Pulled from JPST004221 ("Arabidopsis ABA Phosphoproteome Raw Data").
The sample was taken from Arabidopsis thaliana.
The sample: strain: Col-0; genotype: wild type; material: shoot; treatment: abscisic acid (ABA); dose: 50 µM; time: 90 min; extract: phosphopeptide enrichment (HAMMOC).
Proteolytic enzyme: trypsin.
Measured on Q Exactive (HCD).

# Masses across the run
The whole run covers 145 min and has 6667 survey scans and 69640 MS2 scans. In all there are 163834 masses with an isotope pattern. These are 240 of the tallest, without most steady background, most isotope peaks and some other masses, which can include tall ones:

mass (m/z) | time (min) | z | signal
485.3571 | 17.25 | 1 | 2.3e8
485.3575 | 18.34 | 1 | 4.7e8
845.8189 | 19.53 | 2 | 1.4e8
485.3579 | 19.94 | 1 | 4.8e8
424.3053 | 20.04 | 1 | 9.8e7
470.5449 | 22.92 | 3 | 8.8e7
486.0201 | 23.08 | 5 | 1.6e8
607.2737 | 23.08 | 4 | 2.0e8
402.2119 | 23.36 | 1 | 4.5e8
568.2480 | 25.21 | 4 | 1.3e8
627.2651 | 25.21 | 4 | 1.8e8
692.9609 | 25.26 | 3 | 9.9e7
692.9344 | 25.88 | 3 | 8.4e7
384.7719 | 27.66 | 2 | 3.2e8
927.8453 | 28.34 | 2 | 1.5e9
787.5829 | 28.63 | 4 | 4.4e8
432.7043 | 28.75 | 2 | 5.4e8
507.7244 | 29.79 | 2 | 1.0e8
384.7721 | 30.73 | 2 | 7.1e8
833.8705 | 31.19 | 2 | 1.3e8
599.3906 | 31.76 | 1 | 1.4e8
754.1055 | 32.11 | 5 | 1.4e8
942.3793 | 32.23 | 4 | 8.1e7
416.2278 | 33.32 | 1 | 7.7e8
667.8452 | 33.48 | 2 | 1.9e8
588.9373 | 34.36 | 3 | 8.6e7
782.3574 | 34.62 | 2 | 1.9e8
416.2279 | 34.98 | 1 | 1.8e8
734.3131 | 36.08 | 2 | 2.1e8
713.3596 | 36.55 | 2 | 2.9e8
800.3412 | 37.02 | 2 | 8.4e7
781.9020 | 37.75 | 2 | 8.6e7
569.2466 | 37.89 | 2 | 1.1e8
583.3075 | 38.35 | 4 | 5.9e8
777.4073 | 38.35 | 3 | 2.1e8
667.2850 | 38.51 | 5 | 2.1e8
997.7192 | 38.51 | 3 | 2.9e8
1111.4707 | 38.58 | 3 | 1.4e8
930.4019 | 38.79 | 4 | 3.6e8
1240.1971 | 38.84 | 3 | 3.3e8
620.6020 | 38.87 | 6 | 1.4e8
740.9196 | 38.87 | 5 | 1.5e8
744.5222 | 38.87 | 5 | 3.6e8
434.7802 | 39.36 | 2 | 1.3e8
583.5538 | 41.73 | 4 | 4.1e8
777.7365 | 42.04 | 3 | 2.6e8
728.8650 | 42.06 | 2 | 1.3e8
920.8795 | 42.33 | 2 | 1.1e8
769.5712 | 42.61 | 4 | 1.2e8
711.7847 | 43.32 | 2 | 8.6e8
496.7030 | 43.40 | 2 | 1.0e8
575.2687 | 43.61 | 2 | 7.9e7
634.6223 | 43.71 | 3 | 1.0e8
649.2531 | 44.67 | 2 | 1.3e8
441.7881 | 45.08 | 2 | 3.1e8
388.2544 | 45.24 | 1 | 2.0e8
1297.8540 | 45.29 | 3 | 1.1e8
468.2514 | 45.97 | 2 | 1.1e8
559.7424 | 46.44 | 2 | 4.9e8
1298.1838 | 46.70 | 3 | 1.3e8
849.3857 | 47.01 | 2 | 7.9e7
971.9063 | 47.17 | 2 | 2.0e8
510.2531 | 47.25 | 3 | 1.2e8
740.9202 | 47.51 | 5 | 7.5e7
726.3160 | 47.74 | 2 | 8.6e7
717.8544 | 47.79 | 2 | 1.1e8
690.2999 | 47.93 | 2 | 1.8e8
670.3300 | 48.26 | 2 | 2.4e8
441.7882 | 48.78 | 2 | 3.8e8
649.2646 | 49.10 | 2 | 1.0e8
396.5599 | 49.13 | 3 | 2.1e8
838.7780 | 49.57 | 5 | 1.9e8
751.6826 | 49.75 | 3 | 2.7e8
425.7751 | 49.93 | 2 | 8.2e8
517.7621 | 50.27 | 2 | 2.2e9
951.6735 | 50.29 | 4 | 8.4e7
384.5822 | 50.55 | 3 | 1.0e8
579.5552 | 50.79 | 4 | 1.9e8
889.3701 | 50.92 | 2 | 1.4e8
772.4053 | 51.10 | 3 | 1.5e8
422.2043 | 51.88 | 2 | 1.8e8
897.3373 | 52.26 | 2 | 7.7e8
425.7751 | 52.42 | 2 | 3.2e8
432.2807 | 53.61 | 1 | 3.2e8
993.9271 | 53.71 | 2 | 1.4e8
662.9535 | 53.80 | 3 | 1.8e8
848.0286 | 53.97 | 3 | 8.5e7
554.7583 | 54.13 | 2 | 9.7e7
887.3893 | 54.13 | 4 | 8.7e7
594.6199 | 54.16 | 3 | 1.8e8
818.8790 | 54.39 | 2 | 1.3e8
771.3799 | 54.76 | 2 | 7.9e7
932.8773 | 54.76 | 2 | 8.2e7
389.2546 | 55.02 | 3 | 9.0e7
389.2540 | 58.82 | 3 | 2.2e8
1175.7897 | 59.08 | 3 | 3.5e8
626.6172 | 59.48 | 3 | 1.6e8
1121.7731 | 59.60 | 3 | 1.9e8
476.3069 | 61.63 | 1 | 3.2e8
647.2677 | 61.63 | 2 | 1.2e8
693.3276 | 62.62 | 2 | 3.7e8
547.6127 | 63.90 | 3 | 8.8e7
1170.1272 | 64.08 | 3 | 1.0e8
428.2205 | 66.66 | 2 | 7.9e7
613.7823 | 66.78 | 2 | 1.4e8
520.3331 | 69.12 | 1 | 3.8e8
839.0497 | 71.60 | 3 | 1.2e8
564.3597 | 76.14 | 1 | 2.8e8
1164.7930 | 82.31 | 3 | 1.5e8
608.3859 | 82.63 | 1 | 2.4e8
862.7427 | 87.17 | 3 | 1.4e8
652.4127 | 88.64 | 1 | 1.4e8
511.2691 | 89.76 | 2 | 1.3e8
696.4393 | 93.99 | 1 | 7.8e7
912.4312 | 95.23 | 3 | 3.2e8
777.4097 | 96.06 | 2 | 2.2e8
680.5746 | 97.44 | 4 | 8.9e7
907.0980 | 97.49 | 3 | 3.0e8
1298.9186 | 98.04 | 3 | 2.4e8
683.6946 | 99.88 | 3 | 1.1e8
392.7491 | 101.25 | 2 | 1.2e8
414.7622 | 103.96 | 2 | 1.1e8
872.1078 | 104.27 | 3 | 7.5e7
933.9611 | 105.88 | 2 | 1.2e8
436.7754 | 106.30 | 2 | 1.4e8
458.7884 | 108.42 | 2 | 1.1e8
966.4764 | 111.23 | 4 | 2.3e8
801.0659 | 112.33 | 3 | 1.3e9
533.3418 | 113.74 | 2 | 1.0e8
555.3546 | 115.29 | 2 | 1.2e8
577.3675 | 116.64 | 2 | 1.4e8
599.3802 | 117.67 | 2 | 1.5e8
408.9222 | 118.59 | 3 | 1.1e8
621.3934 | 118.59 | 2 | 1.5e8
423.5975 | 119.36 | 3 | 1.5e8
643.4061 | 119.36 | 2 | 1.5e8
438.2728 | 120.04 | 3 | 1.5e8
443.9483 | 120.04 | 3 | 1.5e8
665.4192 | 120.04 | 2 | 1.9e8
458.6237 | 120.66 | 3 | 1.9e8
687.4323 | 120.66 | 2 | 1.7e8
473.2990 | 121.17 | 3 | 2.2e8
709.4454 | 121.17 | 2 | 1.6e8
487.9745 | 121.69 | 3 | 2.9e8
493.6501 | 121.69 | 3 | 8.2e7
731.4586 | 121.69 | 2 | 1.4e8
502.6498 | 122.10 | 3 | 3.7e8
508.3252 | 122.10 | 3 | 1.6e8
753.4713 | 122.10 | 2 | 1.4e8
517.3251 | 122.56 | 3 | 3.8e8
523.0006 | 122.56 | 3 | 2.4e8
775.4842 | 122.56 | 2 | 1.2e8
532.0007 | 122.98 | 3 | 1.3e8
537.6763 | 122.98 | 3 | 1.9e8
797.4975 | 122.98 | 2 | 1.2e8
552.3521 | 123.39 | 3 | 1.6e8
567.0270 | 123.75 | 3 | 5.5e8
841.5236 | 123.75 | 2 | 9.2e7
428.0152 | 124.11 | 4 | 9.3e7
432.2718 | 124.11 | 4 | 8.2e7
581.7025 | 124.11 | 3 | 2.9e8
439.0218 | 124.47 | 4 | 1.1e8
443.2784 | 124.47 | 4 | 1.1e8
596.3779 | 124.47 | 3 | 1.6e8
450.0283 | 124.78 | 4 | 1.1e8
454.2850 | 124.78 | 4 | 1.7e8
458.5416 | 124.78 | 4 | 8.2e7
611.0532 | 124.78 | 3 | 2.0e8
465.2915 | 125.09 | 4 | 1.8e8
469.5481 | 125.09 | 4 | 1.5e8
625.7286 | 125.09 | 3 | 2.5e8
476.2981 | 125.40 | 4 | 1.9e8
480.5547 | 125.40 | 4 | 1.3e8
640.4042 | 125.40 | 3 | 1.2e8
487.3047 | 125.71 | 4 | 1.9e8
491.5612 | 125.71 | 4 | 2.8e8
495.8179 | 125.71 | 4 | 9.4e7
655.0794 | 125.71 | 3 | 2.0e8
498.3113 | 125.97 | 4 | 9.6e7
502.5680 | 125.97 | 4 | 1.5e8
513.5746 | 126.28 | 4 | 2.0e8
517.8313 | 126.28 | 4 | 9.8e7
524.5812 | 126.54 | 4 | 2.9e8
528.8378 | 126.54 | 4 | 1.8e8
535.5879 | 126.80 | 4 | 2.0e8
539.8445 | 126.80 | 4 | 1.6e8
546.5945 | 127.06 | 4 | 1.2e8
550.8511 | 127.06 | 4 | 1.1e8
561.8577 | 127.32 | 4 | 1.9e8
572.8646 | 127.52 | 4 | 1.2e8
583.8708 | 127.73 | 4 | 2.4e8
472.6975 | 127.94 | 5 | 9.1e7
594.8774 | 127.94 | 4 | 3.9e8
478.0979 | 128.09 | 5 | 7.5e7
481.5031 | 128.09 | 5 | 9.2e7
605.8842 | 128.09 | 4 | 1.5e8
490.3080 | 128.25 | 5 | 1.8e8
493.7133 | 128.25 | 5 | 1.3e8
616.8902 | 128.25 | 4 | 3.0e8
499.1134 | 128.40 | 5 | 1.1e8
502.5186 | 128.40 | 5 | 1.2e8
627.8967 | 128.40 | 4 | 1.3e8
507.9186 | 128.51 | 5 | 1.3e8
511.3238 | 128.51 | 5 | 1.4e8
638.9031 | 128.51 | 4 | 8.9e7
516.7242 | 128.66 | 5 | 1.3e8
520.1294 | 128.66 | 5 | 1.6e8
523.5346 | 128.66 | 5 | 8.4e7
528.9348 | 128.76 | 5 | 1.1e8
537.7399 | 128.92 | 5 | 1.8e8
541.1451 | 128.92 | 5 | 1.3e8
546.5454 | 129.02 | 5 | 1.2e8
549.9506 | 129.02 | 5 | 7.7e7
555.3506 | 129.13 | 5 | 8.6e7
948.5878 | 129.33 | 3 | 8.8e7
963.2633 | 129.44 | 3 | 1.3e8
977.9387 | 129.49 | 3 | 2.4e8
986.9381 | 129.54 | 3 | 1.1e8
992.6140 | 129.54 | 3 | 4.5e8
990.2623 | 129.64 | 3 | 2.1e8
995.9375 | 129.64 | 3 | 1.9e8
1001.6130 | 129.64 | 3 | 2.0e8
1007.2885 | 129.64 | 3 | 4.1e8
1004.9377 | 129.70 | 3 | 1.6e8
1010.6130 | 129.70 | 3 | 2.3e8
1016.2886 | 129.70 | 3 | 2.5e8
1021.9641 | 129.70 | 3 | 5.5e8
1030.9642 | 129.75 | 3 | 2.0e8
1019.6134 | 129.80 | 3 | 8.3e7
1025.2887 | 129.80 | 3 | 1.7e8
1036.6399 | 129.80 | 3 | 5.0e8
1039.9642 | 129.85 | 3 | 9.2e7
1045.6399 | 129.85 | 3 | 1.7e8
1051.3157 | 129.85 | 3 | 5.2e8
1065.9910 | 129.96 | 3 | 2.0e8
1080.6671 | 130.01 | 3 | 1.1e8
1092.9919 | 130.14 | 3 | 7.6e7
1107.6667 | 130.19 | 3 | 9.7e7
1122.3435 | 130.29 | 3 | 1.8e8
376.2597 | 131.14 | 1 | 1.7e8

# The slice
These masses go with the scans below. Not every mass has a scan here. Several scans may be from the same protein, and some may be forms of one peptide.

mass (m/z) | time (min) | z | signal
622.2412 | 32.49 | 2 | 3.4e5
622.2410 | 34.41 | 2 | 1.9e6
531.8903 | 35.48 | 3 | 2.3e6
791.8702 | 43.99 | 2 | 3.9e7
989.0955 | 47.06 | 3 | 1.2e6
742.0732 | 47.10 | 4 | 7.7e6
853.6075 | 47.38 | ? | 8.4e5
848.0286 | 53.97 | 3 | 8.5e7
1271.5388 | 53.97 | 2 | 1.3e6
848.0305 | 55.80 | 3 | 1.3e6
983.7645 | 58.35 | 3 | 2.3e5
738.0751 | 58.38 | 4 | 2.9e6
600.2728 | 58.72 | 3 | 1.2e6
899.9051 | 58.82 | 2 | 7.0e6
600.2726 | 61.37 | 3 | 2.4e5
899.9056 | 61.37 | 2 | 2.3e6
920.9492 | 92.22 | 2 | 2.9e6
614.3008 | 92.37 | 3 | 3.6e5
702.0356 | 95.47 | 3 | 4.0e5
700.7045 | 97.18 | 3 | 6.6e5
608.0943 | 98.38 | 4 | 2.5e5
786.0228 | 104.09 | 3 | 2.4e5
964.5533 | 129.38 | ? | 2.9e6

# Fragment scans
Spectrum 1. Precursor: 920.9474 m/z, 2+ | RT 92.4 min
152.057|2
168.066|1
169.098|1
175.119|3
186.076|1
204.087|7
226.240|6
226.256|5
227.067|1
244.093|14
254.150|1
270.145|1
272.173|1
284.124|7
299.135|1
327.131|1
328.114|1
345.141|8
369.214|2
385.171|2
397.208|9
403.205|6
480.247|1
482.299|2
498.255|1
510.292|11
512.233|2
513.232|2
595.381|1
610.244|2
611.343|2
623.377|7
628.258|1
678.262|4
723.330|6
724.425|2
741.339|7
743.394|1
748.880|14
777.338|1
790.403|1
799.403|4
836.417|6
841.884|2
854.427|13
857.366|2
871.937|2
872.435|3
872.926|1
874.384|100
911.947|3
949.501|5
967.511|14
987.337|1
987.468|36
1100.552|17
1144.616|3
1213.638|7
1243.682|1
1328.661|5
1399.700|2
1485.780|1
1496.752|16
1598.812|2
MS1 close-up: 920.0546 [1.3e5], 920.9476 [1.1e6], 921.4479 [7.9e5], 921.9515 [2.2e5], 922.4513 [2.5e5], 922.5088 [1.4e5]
Marked peaks:
- y1, 175.119
- y4, 403.205
- y6, 678.262
- y7, 777.338
- y8, 874.384
- y9, 987.468
- y10, 1100.552
- y11, 1213.638
- y12, 1328.661
- y13, 1399.700
- y14, 1496.752
- y14^2, 748.880
- y15^2, 799.403
- b2, 244.093
- b3, 345.141
- b5, 513.232
- b6, 628.258
- b7, 741.339
- b8, 854.427
- b9, 967.511
- y15-H2O^2, 790.403
- b2-NH3, 227.067
- b3-H2O, 327.131
- b3-NH3, 328.114
- b6-H2O, 610.244
- b7-H2O, 723.330
- b8-H2O, 836.417
- b9-H2O, 949.501
- prec-H2O^2, 911.947
- int PA, 169.098
- int TPA, 270.145
- int PAD, 284.124
- int TPAD, 385.171
- int PADL, 397.208
- int PADLI, 510.292
- int PADLII, 623.377
Top hit: DQTPADLIIPVC[+57.0215]DGGNR
ID confidence: almost certain
Could also be: none found

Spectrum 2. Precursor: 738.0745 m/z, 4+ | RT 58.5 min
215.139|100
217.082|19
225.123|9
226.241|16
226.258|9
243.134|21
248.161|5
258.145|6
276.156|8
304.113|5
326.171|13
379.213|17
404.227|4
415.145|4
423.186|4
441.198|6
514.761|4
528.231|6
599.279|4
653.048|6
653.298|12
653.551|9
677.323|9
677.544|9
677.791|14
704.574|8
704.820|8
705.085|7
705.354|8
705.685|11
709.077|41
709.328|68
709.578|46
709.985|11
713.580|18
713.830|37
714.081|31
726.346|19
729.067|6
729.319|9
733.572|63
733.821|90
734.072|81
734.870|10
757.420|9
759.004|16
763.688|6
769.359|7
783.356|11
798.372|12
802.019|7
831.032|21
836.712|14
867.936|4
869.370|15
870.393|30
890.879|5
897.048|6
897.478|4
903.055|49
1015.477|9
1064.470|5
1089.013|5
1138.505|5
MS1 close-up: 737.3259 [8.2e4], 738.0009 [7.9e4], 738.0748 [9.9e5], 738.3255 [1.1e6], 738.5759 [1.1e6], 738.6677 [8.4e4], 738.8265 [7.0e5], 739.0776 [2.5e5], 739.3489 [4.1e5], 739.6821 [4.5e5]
Marked peaks:
- y2, 276.156
- y6, 757.420
- y6^2, 379.213
- y13^2, 783.356
- y18^2, 1064.470
- y18^3, 709.985
- y19^3, 759.004
- y20^3, 802.019
- y21^3, 831.032
- y22^3, 869.370
- y23^3, 903.055
- y23^4, 677.544
- b2, 243.134
- y2-H2O, 258.145
- y8-H3PO4, 897.478
- y9-H3PO4^2, 514.761
- y18-H3PO4^2, 1015.477
- y19-H3PO4^2, 1089.013
- b2-H2O, 225.123
- b3-H2O, 326.171
- b4-H2O, 441.198
- b5-H2O, 528.231
- a2, 215.139
- prec-H3PO4^4, 713.580
- prec-H2O^4, 733.572
- prec-NH3^4, 733.821
- int TD, 217.082
- int TDS, 304.113
- y23^4 iso1, 677.791
- prec-H3PO4^4 iso1, 713.830
- prec-H3PO4^4 iso2, 714.081
- prec-NH3^4 iso1, 734.072
Top hit: EITDSEFSNSHHPQVDMAS[+79.9663]PVREEK
ID confidence: highly likely
Could also be: none found

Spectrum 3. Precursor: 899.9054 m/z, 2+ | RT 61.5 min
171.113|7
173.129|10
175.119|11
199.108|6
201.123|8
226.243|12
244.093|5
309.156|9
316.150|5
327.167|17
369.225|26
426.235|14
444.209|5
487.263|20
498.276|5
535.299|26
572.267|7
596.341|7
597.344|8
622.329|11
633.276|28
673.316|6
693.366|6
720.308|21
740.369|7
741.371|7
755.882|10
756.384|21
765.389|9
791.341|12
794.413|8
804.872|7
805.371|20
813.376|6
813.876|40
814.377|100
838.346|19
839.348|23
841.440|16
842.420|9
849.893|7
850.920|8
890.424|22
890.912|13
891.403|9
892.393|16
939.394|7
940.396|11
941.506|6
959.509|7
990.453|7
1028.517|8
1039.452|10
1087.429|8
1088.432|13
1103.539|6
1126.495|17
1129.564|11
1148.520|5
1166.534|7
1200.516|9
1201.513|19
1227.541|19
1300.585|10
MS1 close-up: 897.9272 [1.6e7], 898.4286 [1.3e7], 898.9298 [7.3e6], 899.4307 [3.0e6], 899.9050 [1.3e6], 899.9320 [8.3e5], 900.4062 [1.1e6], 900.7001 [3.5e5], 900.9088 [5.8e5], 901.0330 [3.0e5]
Marked peaks:
- y1, 175.119
- y3, 369.225
- y5, 633.276
- y6, 720.308
- y7, 791.341
- y8, 892.393
- y10, 1126.495
- y11, 1227.541
- b2, 201.123
- b3, 316.150
- b4, 444.209
- b5, 572.267
- b6, 673.316
- b11, 1166.534
- y5-H3PO4, 535.299
- y6-H3PO4, 622.329
- y7-H3PO4, 693.366
- y8-H3PO4, 794.413
- y10-H3PO4, 1028.517
- y11-H3PO4, 1129.564
- b9-H2O, 990.453
- b11-H2O, 1148.520
- a2, 173.129
- prec-H3PO4^2, 850.920
Top hit: SLDQQTSFTASPS[+79.9663]PPR
ID confidence: almost certain
Could also be: none found

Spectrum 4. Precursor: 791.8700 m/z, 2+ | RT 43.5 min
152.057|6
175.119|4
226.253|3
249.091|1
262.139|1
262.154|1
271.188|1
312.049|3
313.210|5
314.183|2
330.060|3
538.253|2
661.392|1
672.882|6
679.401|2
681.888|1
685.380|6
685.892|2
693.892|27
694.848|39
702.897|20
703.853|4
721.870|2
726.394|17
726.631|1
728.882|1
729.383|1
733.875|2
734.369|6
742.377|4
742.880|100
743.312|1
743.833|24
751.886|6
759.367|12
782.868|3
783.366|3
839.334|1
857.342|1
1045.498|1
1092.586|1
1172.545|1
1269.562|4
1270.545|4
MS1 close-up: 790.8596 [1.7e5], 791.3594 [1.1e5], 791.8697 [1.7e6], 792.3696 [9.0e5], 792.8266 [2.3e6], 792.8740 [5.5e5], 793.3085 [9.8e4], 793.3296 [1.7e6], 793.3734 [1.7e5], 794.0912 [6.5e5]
Marked peaks:
- y2, 262.139
- y4, 538.253
- y11, 1269.562
- b3, 314.183
- b10, 1045.498
- prec-H2O^2, 782.868
- prec-NH3^2, 783.366
Top hit: KGQPEGAVYDFEDK
ID confidence: about even
Could also be: none found

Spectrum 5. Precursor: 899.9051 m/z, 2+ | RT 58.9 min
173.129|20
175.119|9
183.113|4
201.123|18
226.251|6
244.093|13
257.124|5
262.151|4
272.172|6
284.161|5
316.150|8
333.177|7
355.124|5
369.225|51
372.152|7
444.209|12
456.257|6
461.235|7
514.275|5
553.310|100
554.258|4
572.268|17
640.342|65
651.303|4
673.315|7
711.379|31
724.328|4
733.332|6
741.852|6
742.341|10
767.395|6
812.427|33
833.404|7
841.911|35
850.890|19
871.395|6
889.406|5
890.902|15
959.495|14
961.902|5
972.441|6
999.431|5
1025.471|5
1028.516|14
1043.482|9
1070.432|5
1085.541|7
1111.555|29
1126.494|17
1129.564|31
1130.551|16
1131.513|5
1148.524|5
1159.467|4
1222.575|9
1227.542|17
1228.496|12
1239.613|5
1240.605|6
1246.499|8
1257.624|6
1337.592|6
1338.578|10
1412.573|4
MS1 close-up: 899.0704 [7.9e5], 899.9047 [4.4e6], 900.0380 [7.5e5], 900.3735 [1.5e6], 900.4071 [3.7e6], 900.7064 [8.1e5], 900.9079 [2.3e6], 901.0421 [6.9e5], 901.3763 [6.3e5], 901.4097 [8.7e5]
Same precursor as scan 3, but 3 min earlier. A modification may sit on another residue here, which would move the fragments between the two sites. Shared peaks include that scan's b3, b4, b5, b6, y1, y3, y10 and y11.
Marked peaks:
- y1, 175.119
- y2, 272.172
- y3, 369.225
- y4, 456.257
- y5, 553.310
- y6, 640.342
- y7, 711.379
- y8, 812.427
- y9, 959.495
- y10, 1126.494
- y11, 1227.542
- b2, 201.123
- b3, 316.150
- b4, 444.209
- b5, 572.268
- b6, 673.315
- b10, 1159.467
- b11, 1246.499
- y10-H3PO4, 1028.516
- y11-H3PO4, 1129.564
- y12-H3PO4, 1257.624
- y12-H2O, 1337.592
- y12-NH3, 1338.578
- y13-H2O^2, 733.332
- b2-H2O, 183.113
- b5-H2O, 554.258
- b8-H3PO4, 889.406
- b11-H3PO4, 1148.524
- b11-H2O, 1228.496
- b13-H2O, 1412.573
- a2, 173.129
- prec-H2O^2, 890.902
- int DQ, 244.093
- int QQ, 257.124
- int DQQ, 372.152
Top hit: SLDQQTS[+79.9663]FTASPSPPR
ID confidence: almost certain
Could also be: none found

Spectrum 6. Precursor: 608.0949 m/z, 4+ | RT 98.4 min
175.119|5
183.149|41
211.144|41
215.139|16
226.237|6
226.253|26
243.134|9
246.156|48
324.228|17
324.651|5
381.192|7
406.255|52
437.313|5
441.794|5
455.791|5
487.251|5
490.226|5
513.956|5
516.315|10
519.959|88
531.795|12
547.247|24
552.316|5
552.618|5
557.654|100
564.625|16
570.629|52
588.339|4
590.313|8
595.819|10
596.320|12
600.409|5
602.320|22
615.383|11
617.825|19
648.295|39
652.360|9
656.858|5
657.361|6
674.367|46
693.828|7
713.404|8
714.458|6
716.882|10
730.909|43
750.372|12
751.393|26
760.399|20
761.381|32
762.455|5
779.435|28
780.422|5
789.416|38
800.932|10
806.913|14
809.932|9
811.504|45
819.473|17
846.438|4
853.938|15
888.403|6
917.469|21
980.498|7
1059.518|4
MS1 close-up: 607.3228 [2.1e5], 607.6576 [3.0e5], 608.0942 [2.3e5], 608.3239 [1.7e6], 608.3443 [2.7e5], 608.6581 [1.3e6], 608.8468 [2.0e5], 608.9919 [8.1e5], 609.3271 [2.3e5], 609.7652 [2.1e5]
Marked peaks:
- y5, 600.409
- y6, 714.458
- y7, 811.504
- y7^2, 406.255
- y8^2, 455.791
- b8, 980.498
- b10^2, 595.819
- b11^2, 652.360
- b12^2, 716.882
- b13^2, 760.399
- b14^2, 809.932
- b13-H2O^2, 751.393
- b14-H2O^2, 800.932
- b10^2 iso1, 596.320
Top hit: KDFNLPQHPLIESVPNLQVIK
ID confidence: highly likely
Could also be: none found
Likely interfering peptide: LEGDRESTLGFVDLLR/3 at m/z 607.32, with y1 175.119, b2 243.134, y4 516.315, y5 615.383, y6 762.455, y7 819.473, b8 888.403

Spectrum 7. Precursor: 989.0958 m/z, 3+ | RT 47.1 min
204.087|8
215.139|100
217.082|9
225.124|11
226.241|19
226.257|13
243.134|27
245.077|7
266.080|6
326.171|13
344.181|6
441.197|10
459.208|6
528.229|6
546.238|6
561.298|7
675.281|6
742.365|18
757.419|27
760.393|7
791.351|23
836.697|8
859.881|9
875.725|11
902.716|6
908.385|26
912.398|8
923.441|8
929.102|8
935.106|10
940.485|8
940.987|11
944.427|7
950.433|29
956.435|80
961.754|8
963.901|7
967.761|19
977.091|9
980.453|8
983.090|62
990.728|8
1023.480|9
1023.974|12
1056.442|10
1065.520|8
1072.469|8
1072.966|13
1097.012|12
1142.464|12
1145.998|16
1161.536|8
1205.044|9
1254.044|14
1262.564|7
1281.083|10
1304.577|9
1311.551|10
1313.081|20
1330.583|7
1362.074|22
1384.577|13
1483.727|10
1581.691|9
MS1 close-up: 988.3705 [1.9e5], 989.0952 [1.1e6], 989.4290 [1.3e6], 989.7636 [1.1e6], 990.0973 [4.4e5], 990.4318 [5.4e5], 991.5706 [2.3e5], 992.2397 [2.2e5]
Compared with scan 2, the neutral mass is about 16.00 Da heavier. Recurring here: that scan's b2 and y6. Shifted by that mass, divided by the ion's charge: scan 2's y13^2 to 791.351, y18^2 to 1072.469, y23^3 to 908.385.
Marked peaks:
- y4, 561.298
- y6, 757.419
- y13, 1581.691
- y13^2, 791.351
- y14^2, 859.881
- y18^2, 1072.469
- y19^2, 1145.998
- y21^2, 1254.044
- y22^2, 1311.551
- y23^2, 1362.074
- y23^3, 908.385
- b2, 243.134
- b3, 344.181
- b4, 459.208
- b5, 546.238
- b6, 675.281
- b12, 1384.577
- b16^2, 912.398
- y13-H3PO4, 1483.727
- y13-H3PO4^2, 742.365
- y18-H3PO4^2, 1023.480
- y19-H3PO4^2, 1097.012
- y20-H3PO4^2, 1161.536
- y21-H3PO4^2, 1205.044
- y22-H3PO4^2, 1262.564
- y23-H3PO4^2, 1313.081
- b2-H2O, 225.124
- b3-H2O, 326.171
- b4-H2O, 441.197
- b5-H2O, 528.229
- a2, 215.139
- prec-H3PO4^3, 956.435
- prec-CH4SO^3, 967.761
- prec-H2O^3, 983.090
- int TD, 217.082
- y18-H3PO4^2 iso1, 1023.974
- y18^2 iso1, 1072.966
Top hit: EITDSEFSNSHHPQVDM[+15.9949]AS[+79.9663]PVREEK
ID confidence: highly likely
Could also be: none found

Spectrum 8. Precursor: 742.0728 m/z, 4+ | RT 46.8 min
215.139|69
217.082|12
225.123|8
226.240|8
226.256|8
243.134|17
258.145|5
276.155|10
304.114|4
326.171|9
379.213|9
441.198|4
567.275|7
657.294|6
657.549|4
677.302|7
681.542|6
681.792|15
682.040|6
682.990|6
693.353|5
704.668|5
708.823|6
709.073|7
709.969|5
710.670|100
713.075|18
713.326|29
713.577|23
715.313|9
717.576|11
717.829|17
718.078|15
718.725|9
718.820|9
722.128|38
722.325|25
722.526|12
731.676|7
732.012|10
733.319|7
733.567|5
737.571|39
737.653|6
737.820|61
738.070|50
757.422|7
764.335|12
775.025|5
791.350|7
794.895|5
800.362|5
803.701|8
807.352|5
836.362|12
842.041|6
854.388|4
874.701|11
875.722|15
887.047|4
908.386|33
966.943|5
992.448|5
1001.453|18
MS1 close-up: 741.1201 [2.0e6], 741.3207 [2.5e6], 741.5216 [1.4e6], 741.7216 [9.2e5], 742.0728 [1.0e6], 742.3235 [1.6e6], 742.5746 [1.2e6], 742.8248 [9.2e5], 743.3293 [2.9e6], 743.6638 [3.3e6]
The same neutral mass as scan 7, in a different charge state and at about the same time. The peaks in common include that scan's b2, y6, y13^2 and y23^3.
Marked peaks:
- y2, 276.155
- y6, 757.422
- y6^2, 379.213
- y13^2, 791.350
- y18^3, 715.313
- y19^3, 764.335
- y20^3, 807.352
- y21^3, 836.362
- y22^3, 874.701
- y23^3, 908.386
- y23^4, 681.542
- b2, 243.134
- y2-H2O, 258.145
- b2-H2O, 225.123
- b3-H2O, 326.171
- b4-H2O, 441.198
- a2, 215.139
- prec-H3PO4^4, 717.576
- prec-H2O^4, 737.571
- prec-NH3^4, 737.820
- int TDS, 304.114
- y23^4 iso1, 681.792
- y23^4 iso2, 682.040
- prec-H3PO4^4 iso1, 717.829
- prec-H3PO4^4 iso2, 718.078
- prec-NH3^4 iso1, 738.070
Top hit: EITDSEFSNSHHPQVDM[+15.9949]AS[+79.9663]PVREEK
ID confidence: more likely than not
Could also be: none found

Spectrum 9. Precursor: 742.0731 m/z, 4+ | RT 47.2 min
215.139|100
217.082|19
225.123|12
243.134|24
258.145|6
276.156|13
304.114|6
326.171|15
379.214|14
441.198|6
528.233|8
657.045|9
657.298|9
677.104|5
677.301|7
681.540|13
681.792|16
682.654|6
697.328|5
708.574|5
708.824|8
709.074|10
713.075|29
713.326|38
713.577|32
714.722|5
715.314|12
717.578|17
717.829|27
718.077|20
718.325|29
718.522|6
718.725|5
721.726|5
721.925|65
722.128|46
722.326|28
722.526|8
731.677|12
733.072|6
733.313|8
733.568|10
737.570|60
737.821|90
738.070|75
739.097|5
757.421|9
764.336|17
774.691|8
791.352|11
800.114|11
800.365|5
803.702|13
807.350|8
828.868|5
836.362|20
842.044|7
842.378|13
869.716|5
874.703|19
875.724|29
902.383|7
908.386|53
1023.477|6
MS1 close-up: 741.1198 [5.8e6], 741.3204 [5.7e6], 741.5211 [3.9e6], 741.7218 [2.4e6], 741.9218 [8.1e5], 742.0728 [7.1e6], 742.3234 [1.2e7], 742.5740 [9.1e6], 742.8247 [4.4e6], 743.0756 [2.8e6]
Same neutral mass as scan 7, in a different charge state and at about the same time. Recurring here: scan 7's b2, y6, y13^2 and y23^3.
Marked peaks:
- y2, 276.156
- y6, 757.421
- y6^2, 379.214
- y13^2, 791.352
- y18^3, 715.314
- y19^3, 764.336
- y20^3, 807.350
- y21^3, 836.362
- y22^3, 874.703
- y23^3, 908.386
- y23^4, 681.540
- b2, 243.134
- y2-H2O, 258.145
- y18-H3PO4^2, 1023.477
- b2-H2O, 225.123
- b3-H2O, 326.171
- b4-H2O, 441.198
- b5-H2O, 528.233
- a2, 215.139
- prec-H3PO4^4, 717.578
- prec-H2O^4, 737.570
- prec-NH3^4, 737.821
- int TD, 217.082
- int TDS, 304.114
- y23^4 iso1, 681.792
- prec-H3PO4^4 iso1, 717.829
- prec-H3PO4^4 iso2, 718.077
- prec-H3PO4^4 iso3, 718.325
- prec-NH3^4 iso1, 738.070
Top hit: EITDSEFSNSHHPQVDM[+15.9949]AS[+79.9663]PVREEK
ID confidence: highly likely
Could also be: none found

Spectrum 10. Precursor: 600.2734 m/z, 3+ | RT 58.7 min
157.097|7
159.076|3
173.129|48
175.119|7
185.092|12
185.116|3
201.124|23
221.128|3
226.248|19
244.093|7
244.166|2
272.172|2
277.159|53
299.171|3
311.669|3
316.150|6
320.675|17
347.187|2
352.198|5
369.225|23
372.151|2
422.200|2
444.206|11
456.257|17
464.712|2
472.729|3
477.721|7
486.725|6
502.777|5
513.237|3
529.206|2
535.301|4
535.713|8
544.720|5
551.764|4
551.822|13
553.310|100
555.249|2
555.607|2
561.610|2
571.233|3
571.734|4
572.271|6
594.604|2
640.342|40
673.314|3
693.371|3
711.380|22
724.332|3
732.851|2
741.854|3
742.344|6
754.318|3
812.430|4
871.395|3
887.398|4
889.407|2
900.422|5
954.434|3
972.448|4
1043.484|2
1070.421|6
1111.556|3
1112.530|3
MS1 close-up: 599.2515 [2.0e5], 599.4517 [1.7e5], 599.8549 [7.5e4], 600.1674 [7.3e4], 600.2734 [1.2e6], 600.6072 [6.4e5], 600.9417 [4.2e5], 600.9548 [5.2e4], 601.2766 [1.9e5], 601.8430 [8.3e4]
Same neutral mass as scan 3, in a different charge state, but 3 min earlier. A modification may sit on another residue here, which would move the fragments between the two sites. The peaks in common include that scan's b2, b3, b4, b5, b6, y1 and y3.
Marked peaks:
- y1, 175.119
- y2, 272.172
- y3, 369.225
- y3^2, 185.116
- y4, 456.257
- y5, 553.310
- y5^2, 277.159
- y6, 640.342
- y6^2, 320.675
- y7, 711.380
- y8, 812.430
- b2, 201.124
- b3, 316.150
- b4, 444.206
- b5, 572.271
- b6, 673.314
- y3-NH3, 352.198
- y5-H2O, 535.301
- y6-H2O^2, 311.669
- y7-H2O, 693.371
- y7-H2O^2, 347.187
- b8-H3PO4, 889.407
- b9-H2O, 1070.421
- a2, 173.129
- int SP-CO, 157.097
- int AS, 159.076
- int SP, 185.092
- int DQ, 244.093
- int DQQ, 372.151
Top hit: SLDQQTS[+79.9663]FTASPSPPR
ID confidence: highly likely
Could also be: none found

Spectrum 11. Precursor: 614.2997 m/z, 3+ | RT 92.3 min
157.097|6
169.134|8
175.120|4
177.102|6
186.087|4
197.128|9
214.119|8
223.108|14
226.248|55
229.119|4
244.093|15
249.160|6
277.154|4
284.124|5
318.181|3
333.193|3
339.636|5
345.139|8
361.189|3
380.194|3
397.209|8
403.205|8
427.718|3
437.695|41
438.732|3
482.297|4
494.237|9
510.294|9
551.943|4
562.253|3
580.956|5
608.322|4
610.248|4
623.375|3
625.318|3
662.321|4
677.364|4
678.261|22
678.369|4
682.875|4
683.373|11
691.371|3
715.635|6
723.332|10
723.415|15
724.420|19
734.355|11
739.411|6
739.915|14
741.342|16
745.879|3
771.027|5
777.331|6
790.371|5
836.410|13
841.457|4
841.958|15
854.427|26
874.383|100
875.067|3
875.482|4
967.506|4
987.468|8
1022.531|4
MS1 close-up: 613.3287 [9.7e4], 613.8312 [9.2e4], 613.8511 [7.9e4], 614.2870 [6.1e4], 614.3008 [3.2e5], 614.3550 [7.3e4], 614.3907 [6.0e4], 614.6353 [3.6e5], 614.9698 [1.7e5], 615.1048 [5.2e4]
Same neutral mass as scan 1, in a different charge state and at about the same time. The peaks in common include scan 1's b8, b9, y1, y4, y6, y7, y8 and y9.
Marked peaks:
- y1, 175.120
- y4, 403.205
- y6, 678.261
- y6^2, 339.636
- y7, 777.331
- y8, 874.383
- y8^2, 437.695
- y9, 987.468
- y9^2, 494.237
- b2, 244.093
- b3, 345.139
- b7, 741.342
- b8, 854.427
- b9, 967.506
- b6-H2O, 610.248
- b7-H2O, 723.332
- b8-H2O, 836.410
- int PV-CO, 169.134
- int PV, 197.128
- int DL, 229.119
- int PAD, 284.124
- int PADL, 397.209
- int PADLI, 510.294
- int PADLII, 623.375
Top hit: DQTPADLIIPVC[+57.0215]DGGNR
ID confidence: almost certain
Could also be: none found

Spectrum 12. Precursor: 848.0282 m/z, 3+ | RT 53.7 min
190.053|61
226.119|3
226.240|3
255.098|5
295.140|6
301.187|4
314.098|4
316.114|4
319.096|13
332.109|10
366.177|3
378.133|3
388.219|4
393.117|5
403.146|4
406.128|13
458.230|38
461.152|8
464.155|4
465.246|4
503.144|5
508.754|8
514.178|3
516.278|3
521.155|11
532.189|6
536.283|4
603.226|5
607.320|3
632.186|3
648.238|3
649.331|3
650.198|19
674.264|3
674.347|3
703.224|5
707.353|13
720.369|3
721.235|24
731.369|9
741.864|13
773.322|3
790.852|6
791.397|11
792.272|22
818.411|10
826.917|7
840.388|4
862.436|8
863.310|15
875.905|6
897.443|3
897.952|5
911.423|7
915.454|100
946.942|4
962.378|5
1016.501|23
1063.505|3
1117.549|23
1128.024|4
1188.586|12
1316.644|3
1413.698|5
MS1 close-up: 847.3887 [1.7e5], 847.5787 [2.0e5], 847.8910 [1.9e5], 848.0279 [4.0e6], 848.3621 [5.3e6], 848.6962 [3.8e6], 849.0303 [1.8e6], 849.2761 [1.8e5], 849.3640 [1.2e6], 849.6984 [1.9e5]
Marked peaks:
- y3, 301.187
- y4, 388.219
- y6, 516.278
- y8, 674.347
- y9, 731.369
- y11, 915.454
- y11^2, 458.230
- y12, 1016.501
- y12^2, 508.754
- y13, 1117.549
- y14, 1188.586
- y15, 1316.644
- y16, 1413.698
- y16^2, 707.353
- y17^2, 790.852
- y18^2, 840.388
- y19^2, 875.905
- y20^2, 911.423
- y21^2, 946.942
- b1, 190.053
- b2, 319.096
- b3, 406.128
- b4, 521.155
- b5, 650.198
- b6, 721.235
- b7, 792.272
- b8, 863.310
- b9, 962.378
- y11-H2O, 897.443
- y17-H3PO4^2, 741.864
- y18-H3PO4^2, 791.397
- y19-H3PO4^2, 826.917
- y20-H3PO4^2, 862.436
- y21-H3PO4^2, 897.952
- y24-H3PO4^2, 1063.505
- y25-H3PO4^2, 1128.024
- b2-CH4SO, 255.098
- b4-H2O, 503.144
- b5-H2O, 632.186
- b6-H2O, 703.224
- a3, 378.133
- int PQ, 226.119
- int ESD-H2O, 314.098
- int DEA, 316.114
- int ESD, 332.109
- int S[+79.9663]PQ, 393.117
- int SDEA, 403.146
- int ESDE, 461.152
- int S[+79.9663]PQA, 464.155
Top hit: [+42.0106]-M[+15.9949]ESDEAAAVS[+79.9663]PQATTPSGGTGASGPK
ID confidence: almost certain
Could also be: none found

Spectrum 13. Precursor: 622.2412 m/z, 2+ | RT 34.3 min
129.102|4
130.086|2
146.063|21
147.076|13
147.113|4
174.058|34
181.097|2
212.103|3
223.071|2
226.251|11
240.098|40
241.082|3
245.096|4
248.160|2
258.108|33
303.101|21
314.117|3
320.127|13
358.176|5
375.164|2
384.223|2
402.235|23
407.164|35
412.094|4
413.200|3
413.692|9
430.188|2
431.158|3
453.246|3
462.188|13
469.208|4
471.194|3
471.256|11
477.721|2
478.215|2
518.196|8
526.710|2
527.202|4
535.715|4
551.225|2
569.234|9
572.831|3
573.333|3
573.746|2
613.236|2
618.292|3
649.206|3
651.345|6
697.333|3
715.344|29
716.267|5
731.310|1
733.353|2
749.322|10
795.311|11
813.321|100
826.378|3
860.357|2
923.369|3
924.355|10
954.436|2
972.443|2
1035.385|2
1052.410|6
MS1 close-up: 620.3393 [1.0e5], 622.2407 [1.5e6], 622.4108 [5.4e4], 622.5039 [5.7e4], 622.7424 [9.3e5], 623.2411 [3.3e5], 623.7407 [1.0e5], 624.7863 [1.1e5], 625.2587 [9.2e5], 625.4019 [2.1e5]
Marked peaks:
- y1, 147.113
- y2, 248.160
- y4, 402.235
- y5, 569.234
- y6, 716.267
- y7, 813.321
- y7^2, 407.164
- y8^2, 471.194
- y9^2, 535.715
- b1, 174.058
- b2, 303.101
- b3, 431.158
- y1-H2O, 129.102
- y1-NH3, 130.086
- y4-H2O, 384.223
- y5-H3PO4, 471.256
- y5-H2O, 551.225
- y6-H3PO4, 618.292
- y7-H3PO4, 715.344
- y7-CH4SO, 749.322
- y7-H2O, 795.311
- y7-H3PO4^2, 358.176
- y7-CH4SO^2, 375.164
- y8-H2O, 923.369
- y8-NH3, 924.355
- y8-H2O^2, 462.188
- y9-H3PO4, 972.443
- y9-H2O, 1052.410
- y9-H2O^2, 526.710
- y9-NH3^2, 527.202
- a1, 146.063
- prec-H2O^2, 613.236
- int EQ-H2O, 240.098
- int PM[+15.9949], 245.096
- int EQ, 258.108
- int PM[+15.9949]S[+79.9663], 412.094
Top hit: [+42.0106]-MEQPM[+15.9949]S[+79.9663]PGTK
ID confidence: almost certain
Could also be: none found

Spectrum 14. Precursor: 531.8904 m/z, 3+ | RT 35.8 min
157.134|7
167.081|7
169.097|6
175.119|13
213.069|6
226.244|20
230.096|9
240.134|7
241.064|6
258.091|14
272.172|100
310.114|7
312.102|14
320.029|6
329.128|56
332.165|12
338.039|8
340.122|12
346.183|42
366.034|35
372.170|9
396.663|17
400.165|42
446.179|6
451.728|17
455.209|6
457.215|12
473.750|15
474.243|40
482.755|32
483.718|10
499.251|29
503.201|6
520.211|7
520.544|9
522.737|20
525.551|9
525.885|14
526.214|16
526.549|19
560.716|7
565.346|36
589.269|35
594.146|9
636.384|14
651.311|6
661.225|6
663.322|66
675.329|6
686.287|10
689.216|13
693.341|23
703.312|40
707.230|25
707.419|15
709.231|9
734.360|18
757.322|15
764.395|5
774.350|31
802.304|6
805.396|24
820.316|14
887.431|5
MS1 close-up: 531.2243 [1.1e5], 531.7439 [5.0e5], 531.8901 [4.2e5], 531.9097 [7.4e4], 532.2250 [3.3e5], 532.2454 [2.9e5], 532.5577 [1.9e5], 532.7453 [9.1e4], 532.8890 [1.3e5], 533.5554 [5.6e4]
Marked peaks:
- y1, 175.119
- y6, 820.316
- y7^2, 446.179
- b6, 703.312
- b7, 774.350
- y6-H2O, 802.304
- b6-NH3, 686.287
- b7-NH3, 757.322
- b9-NH3^2, 457.215
- prec-H2O^3, 525.885
- prec-NH3^3, 526.214
- prec-NH3^3 iso1, 526.549
Top hit: TVEGRC[+57.0215]AVGDY[+79.9663]MR
ID confidence: more likely than not
Could also be: none found

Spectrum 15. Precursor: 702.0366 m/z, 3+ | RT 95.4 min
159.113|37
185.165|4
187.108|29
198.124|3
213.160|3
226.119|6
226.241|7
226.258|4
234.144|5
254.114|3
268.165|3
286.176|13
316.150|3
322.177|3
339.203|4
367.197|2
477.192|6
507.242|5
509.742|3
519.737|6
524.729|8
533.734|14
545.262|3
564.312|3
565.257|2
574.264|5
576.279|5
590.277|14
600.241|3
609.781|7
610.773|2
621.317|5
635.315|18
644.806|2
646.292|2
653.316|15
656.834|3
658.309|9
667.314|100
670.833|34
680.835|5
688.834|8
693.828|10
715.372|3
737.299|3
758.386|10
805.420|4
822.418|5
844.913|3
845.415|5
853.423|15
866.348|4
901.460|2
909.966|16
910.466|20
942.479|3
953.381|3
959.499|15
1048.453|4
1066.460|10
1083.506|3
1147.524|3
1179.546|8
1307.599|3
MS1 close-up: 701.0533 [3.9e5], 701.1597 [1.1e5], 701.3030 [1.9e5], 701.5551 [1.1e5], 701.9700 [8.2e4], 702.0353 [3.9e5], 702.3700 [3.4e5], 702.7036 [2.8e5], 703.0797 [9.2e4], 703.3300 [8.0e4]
Marked peaks:
- y2, 234.144
- y5, 507.242
- y8, 822.418
- y14^2, 758.386
- y15^2, 853.423
- y16^2, 909.966
- y17^2, 959.499
- b2, 187.108
- b3, 286.176
- y15-NH3^2, 844.913
- y16-NH3^2, 901.460
- b3-H2O, 268.165
- a2, 159.113
- y15-NH3^2 iso1, 845.415
- y16^2 iso1, 910.466
Top hit: SVVLW[+3.9949]SIQDHITTIGTDSK
ID confidence: about even
Could also be: none found

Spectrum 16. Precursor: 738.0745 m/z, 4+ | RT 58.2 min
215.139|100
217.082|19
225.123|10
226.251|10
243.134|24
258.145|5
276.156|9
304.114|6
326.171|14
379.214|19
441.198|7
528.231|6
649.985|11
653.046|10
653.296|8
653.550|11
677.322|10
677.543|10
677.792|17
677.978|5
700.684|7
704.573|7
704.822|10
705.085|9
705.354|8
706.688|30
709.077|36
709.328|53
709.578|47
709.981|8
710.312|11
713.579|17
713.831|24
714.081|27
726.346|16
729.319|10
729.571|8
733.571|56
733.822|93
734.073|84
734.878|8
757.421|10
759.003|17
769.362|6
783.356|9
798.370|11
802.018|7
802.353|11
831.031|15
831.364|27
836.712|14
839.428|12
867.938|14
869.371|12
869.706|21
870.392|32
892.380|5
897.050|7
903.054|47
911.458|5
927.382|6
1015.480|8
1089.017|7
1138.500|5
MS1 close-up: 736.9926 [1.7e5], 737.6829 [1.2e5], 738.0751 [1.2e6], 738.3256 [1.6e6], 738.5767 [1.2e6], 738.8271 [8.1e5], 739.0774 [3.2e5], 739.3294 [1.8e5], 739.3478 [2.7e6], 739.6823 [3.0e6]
Same precursor as scan 2 and at about the same time. Recurring here: that scan's y13^2, y18^3, y19^3, y20^3, y21^3, y22^3, y23^3 and y23^4.
Marked peaks:
- y2, 276.156
- y6, 757.421
- y6^2, 379.214
- y13^2, 783.356
- y18^3, 709.981
- y19^3, 759.003
- y20^3, 802.018
- y21^3, 831.031
- y22^3, 869.371
- y23^3, 903.054
- y23^4, 677.543
- b2, 243.134
- y2-H2O, 258.145
- y18-H3PO4^2, 1015.480
- y19-H3PO4^2, 1089.017
- b2-H2O, 225.123
- b3-H2O, 326.171
- b4-H2O, 441.198
- b5-H2O, 528.231
- a2, 215.139
- prec-H3PO4^4, 713.579
- prec-H2O^4, 733.571
- prec-NH3^4, 733.822
- int TD, 217.082
- int TDS, 304.114
- y23^4 iso1, 677.792
- y18^3 iso1, 710.312
- prec-H3PO4^4 iso1, 713.831
- prec-H3PO4^4 iso2, 714.081
- prec-NH3^4 iso1, 734.073
- y20^3 iso1, 802.353
- y21^3 iso1, 831.364
- y22^3 iso1, 869.706
Top hit: EITDSEFSNSHHPQVDMAS[+79.9663]PVREEK
ID confidence: highly likely
Could also be: none found

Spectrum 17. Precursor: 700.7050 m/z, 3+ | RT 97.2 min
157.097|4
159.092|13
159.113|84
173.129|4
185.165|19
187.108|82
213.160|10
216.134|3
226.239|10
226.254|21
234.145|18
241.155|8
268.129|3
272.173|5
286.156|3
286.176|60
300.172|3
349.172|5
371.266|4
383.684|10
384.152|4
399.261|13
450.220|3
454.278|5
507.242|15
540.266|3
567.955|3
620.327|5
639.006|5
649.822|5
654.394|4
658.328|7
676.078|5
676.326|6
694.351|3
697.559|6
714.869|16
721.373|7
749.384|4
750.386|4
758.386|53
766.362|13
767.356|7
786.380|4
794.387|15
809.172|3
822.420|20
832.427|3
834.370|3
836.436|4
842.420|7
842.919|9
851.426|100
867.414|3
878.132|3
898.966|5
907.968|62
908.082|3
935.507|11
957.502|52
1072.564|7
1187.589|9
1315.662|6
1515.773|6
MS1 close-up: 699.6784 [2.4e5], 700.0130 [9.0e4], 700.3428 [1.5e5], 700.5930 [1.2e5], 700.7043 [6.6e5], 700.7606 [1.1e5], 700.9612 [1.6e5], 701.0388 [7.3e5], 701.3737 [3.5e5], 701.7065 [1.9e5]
Marked peaks:
- y2, 234.145
- y3, 349.172
- y4, 450.220
- y5, 507.242
- y6, 620.327
- y7, 721.373
- y8, 822.420
- y9, 935.507
- y10, 1072.564
- y11, 1187.589
- y12^2, 658.328
- y13^2, 714.869
- y14, 1515.773
- y14^2, 758.386
- y15^2, 851.426
- y16^2, 907.968
- y17^2, 957.502
- b2, 187.108
- b3, 286.176
- b4, 399.261
- y2-H2O, 216.134
- y12-NH3^2, 649.822
- y14-H2O^2, 749.384
- y15-H2O^2, 842.420
- y15-NH3^2, 842.919
- y16-H2O^2, 898.966
- a2, 159.113
- a4, 371.266
- int VL-CO, 185.165
- int VL, 213.160
- int LW, 300.172
- immonium W, 159.092
Top hit: SVVLWSIQDHITTIGTDSK
ID confidence: almost certain
Could also be: none found

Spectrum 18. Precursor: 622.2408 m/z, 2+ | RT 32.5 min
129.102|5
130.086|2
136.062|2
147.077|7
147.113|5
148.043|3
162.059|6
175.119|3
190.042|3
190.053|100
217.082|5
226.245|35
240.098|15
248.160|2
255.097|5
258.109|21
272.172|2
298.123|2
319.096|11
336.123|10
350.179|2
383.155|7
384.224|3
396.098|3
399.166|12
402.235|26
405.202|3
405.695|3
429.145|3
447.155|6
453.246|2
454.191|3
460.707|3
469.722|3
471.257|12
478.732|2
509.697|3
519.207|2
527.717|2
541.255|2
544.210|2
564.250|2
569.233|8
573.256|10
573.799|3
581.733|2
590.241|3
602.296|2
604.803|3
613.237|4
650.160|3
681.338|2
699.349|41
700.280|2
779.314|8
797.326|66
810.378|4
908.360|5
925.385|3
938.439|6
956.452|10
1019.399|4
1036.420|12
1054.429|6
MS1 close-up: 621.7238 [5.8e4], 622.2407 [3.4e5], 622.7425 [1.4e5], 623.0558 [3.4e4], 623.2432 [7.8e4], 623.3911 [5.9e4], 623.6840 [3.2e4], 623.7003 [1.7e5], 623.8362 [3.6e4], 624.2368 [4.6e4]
The same precursor as scan 13, but 2 min earlier. A modification may sit on another residue here, which would move the fragments between the two sites. Shared peaks include scan 13's y1, y2, y4 and y5.
Marked peaks:
- y1, 147.113
- y2, 248.160
- y4, 402.235
- y5, 569.233
- y6, 700.280
- y7, 797.326
- y7^2, 399.166
- y8, 925.385
- y9, 1054.429
- y9^2, 527.717
- b1, 190.053
- b2, 319.096
- b3, 447.155
- b4, 544.210
- y1-H2O, 129.102
- y1-NH3, 130.086
- y4-H2O, 384.224
- y5-H3PO4, 471.257
- y6-H3PO4, 602.296
- y7-H3PO4, 699.349
- y7-H2O, 779.314
- y7-H3PO4^2, 350.179
- y8-NH3, 908.360
- y8-H2O^2, 454.191
- y9-H3PO4, 956.452
- y9-H2O, 1036.420
- y9-H3PO4^2, 478.732
- y9-NH3^2, 519.207
- b2-CH4SO, 255.097
- b3-CH4SO, 383.155
- b3-H2O, 429.145
- a1, 162.059
- prec-H3PO4^2, 573.256
- prec-CH4SO^2, 590.241
- prec-H2O^2, 613.237
- int EQ-H2O, 240.098
- int EQ, 258.109
- int PMS[+79.9663], 396.098
Top hit: [+42.0106]-M[+15.9949]EQPMS[+79.9663]PGTK
ID confidence: almost certain
Could also be: none found

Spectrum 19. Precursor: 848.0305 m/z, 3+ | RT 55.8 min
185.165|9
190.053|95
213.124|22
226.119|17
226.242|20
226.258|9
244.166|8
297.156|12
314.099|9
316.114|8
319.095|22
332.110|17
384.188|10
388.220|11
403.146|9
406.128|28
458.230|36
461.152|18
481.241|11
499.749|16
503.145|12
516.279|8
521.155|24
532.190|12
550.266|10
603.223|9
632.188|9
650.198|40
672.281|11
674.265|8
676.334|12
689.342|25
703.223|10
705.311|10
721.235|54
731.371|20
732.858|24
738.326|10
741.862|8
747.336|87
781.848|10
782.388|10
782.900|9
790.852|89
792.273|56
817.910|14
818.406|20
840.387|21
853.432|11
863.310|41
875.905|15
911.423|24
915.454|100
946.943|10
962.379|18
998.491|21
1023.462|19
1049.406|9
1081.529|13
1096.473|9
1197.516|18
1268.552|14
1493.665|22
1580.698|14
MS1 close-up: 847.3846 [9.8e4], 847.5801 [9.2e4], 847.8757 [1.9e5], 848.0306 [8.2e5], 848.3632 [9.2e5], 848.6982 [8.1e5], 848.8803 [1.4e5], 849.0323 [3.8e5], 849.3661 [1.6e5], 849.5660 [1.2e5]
Same precursor as scan 12, but 2 min later. A modification may sit on another residue here, which would move the fragments between the two sites. The peaks in common include that scan's y9, y11, y11^2, y17^2, y18^2, y19^2, y20^2 and y21^2.
Marked peaks:
- y2, 244.166
- y4, 388.220
- y6, 516.279
- y9, 731.371
- y10, 818.406
- y11, 915.454
- y11^2, 458.230
- y12, 1096.473
- y13, 1197.516
- y14, 1268.552
- y16, 1493.665
- y16^2, 747.336
- y17, 1580.698
- y17^2, 790.852
- y18^2, 840.387
- y19^2, 875.905
- y20^2, 911.423
- y21^2, 946.943
- b1, 190.053
- b2, 319.095
- b3, 406.128
- b4, 521.155
- b5, 650.198
- b6, 721.235
- b7, 792.273
- b8, 863.310
- b9, 962.379
- b10, 1049.406
- y12-H3PO4, 998.491
- y12-H3PO4^2, 499.749
- y16-H2O^2, 738.326
- y17-H3PO4^2, 741.862
- y17-H2O^2, 781.848
- b4-H2O, 503.145
- b5-H2O, 632.188
- b6-H2O, 703.223
- int PQ, 226.119
- int PQA, 297.156
- int ESD-H2O, 314.099
- int DEA, 316.114
- int ESD, 332.110
- int SPQA, 384.188
- int SDEA, 403.146
- int ESDE, 461.152
Top hit: [+42.0106]-M[+15.9949]ESDEAAAVSPQATT[+79.9663]PSGGTGASGPK
ID confidence: almost certain
Could also be: none found

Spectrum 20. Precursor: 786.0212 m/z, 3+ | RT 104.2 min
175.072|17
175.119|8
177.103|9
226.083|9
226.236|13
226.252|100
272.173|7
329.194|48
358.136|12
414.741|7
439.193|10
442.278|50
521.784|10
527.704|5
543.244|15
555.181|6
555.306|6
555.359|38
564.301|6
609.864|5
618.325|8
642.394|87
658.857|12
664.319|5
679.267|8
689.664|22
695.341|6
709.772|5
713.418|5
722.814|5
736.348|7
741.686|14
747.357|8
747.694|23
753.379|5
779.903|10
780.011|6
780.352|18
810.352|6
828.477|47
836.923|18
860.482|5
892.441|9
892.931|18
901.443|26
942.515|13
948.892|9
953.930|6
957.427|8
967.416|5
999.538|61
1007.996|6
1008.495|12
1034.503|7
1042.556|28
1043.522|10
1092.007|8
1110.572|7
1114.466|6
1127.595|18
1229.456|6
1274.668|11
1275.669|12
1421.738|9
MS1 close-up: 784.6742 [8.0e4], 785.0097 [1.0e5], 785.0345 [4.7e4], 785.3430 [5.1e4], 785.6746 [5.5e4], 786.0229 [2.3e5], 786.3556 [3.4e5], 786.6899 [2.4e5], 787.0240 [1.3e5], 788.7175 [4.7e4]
Marked peaks:
- y1, 175.119
- y2, 272.173
- y3, 329.194
- y4, 442.278
- y5, 555.359
- y6, 642.394
- y7, 828.477
- y7^2, 414.741
- y8, 942.515
- y9, 999.538
- y10, 1127.595
- y10^2, 564.301
- y11, 1274.668
- y12, 1421.738
- y13^2, 779.903
- y14^2, 836.923
- y15^2, 901.443
- y17^2, 1007.996
- b2, 175.072
- b5, 555.181
- b10, 1229.456
- b11^2, 679.267
- y10-NH3, 1110.572
- y15-H2O^2, 892.441
- y15-NH3^2, 892.931
- b4-H3PO4, 358.136
- b16-H2O^2, 948.892
- prec-H2O^3, 780.011
- prec-NH3^3, 780.352
- y17^2 iso1, 1008.495
- y11 iso1, 1275.669
Top hit: SSS[+79.9663]NVENHFFQGNWSILGPR
ID confidence: highly likely
Could also be: none found

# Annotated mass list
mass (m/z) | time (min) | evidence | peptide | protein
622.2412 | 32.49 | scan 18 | [+42.0106]-M[+15.9949]EQPMS[+79.9663]PGTK | ASCH domain-containing protein (A0A654F3P9)
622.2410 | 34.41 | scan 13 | [+42.0106]-MEQPM[+15.9949]S[+79.9663]PGTK | ASCH domain-containing protein (A0A654F3P9)
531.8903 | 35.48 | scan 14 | TVEGRC[+57.0215]AVGDY[+79.9663]MR (uncertain) | ASCH domain-containing protein (A0A654F3P9), if the peptide is right
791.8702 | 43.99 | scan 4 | KGQPEGAVYDFEDK (uncertain) | SHM4, if the peptide is right
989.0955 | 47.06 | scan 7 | EITDSEFSNSHHPQVDM[+15.9949]AS[+79.9663]PVREEK | MLO12
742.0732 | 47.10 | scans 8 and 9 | EITDSEFSNSHHPQVDM[+15.9949]AS[+79.9663]PVREEK | MLO12
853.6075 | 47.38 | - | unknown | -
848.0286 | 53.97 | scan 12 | [+42.0106]-M[+15.9949]ESDEAAAVS[+79.9663]PQATTPSGGTGASGPK | MSI4
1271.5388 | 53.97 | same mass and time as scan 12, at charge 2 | [+42.0106]-M[+15.9949]ESDEAAAVS[+79.9663]PQATTPSGGTGASGPK | MSI4
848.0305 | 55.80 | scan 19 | [+42.0106]-M[+15.9949]ESDEAAAVSPQATT[+79.9663]PSGGTGASGPK | MSI4
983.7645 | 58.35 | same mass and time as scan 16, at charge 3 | EITDSEFSNSHHPQVDMAS[+79.9663]PVREEK | MLO12
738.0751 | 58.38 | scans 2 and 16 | EITDSEFSNSHHPQVDMAS[+79.9663]PVREEK | MLO12
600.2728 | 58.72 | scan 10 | SLDQQTS[+79.9663]FTASPSPPR | MLO12
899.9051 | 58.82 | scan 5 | SLDQQTS[+79.9663]FTASPSPPR | MLO12
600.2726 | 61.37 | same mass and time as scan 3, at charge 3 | SLDQQTSFTASPS[+79.9663]PPR | MLO12
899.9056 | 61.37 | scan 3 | SLDQQTSFTASPS[+79.9663]PPR | MLO12
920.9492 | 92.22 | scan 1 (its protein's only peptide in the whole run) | DQTPADLIIPVC[+57.0215]DGGNR | hypothetical protein (A0A7G2F7C9) (rests on one peptide)
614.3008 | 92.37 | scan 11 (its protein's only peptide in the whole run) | DQTPADLIIPVC[+57.0215]DGGNR | hypothetical protein (A0A7G2F7C9) (rests on one peptide)
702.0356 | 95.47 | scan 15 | SVVLW[+3.9949]SIQDHITTIGTDSK (only a guess) | MSI4, if the peptide is right
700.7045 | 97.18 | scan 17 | SVVLWSIQDHITTIGTDSK | MSI4
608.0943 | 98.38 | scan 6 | KDFNLPQHPLIESVPNLQVIK | RPS10B
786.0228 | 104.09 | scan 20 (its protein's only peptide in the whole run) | SSS[+79.9663]NVENHFFQGNWSILGPR | IDM1 (rests on one peptide)
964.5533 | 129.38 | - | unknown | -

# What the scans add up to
- Scans 2, 3, 5, 7, 9, 10 and 16: 2 peptides of MLO-like protein 12 (MLO12, O80961). These scans cover residues 493-508 and 535-559 of its 576 residues. Scan 8 may belong here too.
- Scans 12, 17 and 19: 2 peptides of WD-40 repeat-containing protein MSI4 (MSI4, O22607). These scans cover residues 1-26 and 243-261 of its 507 residues. Scan 15 may belong here too.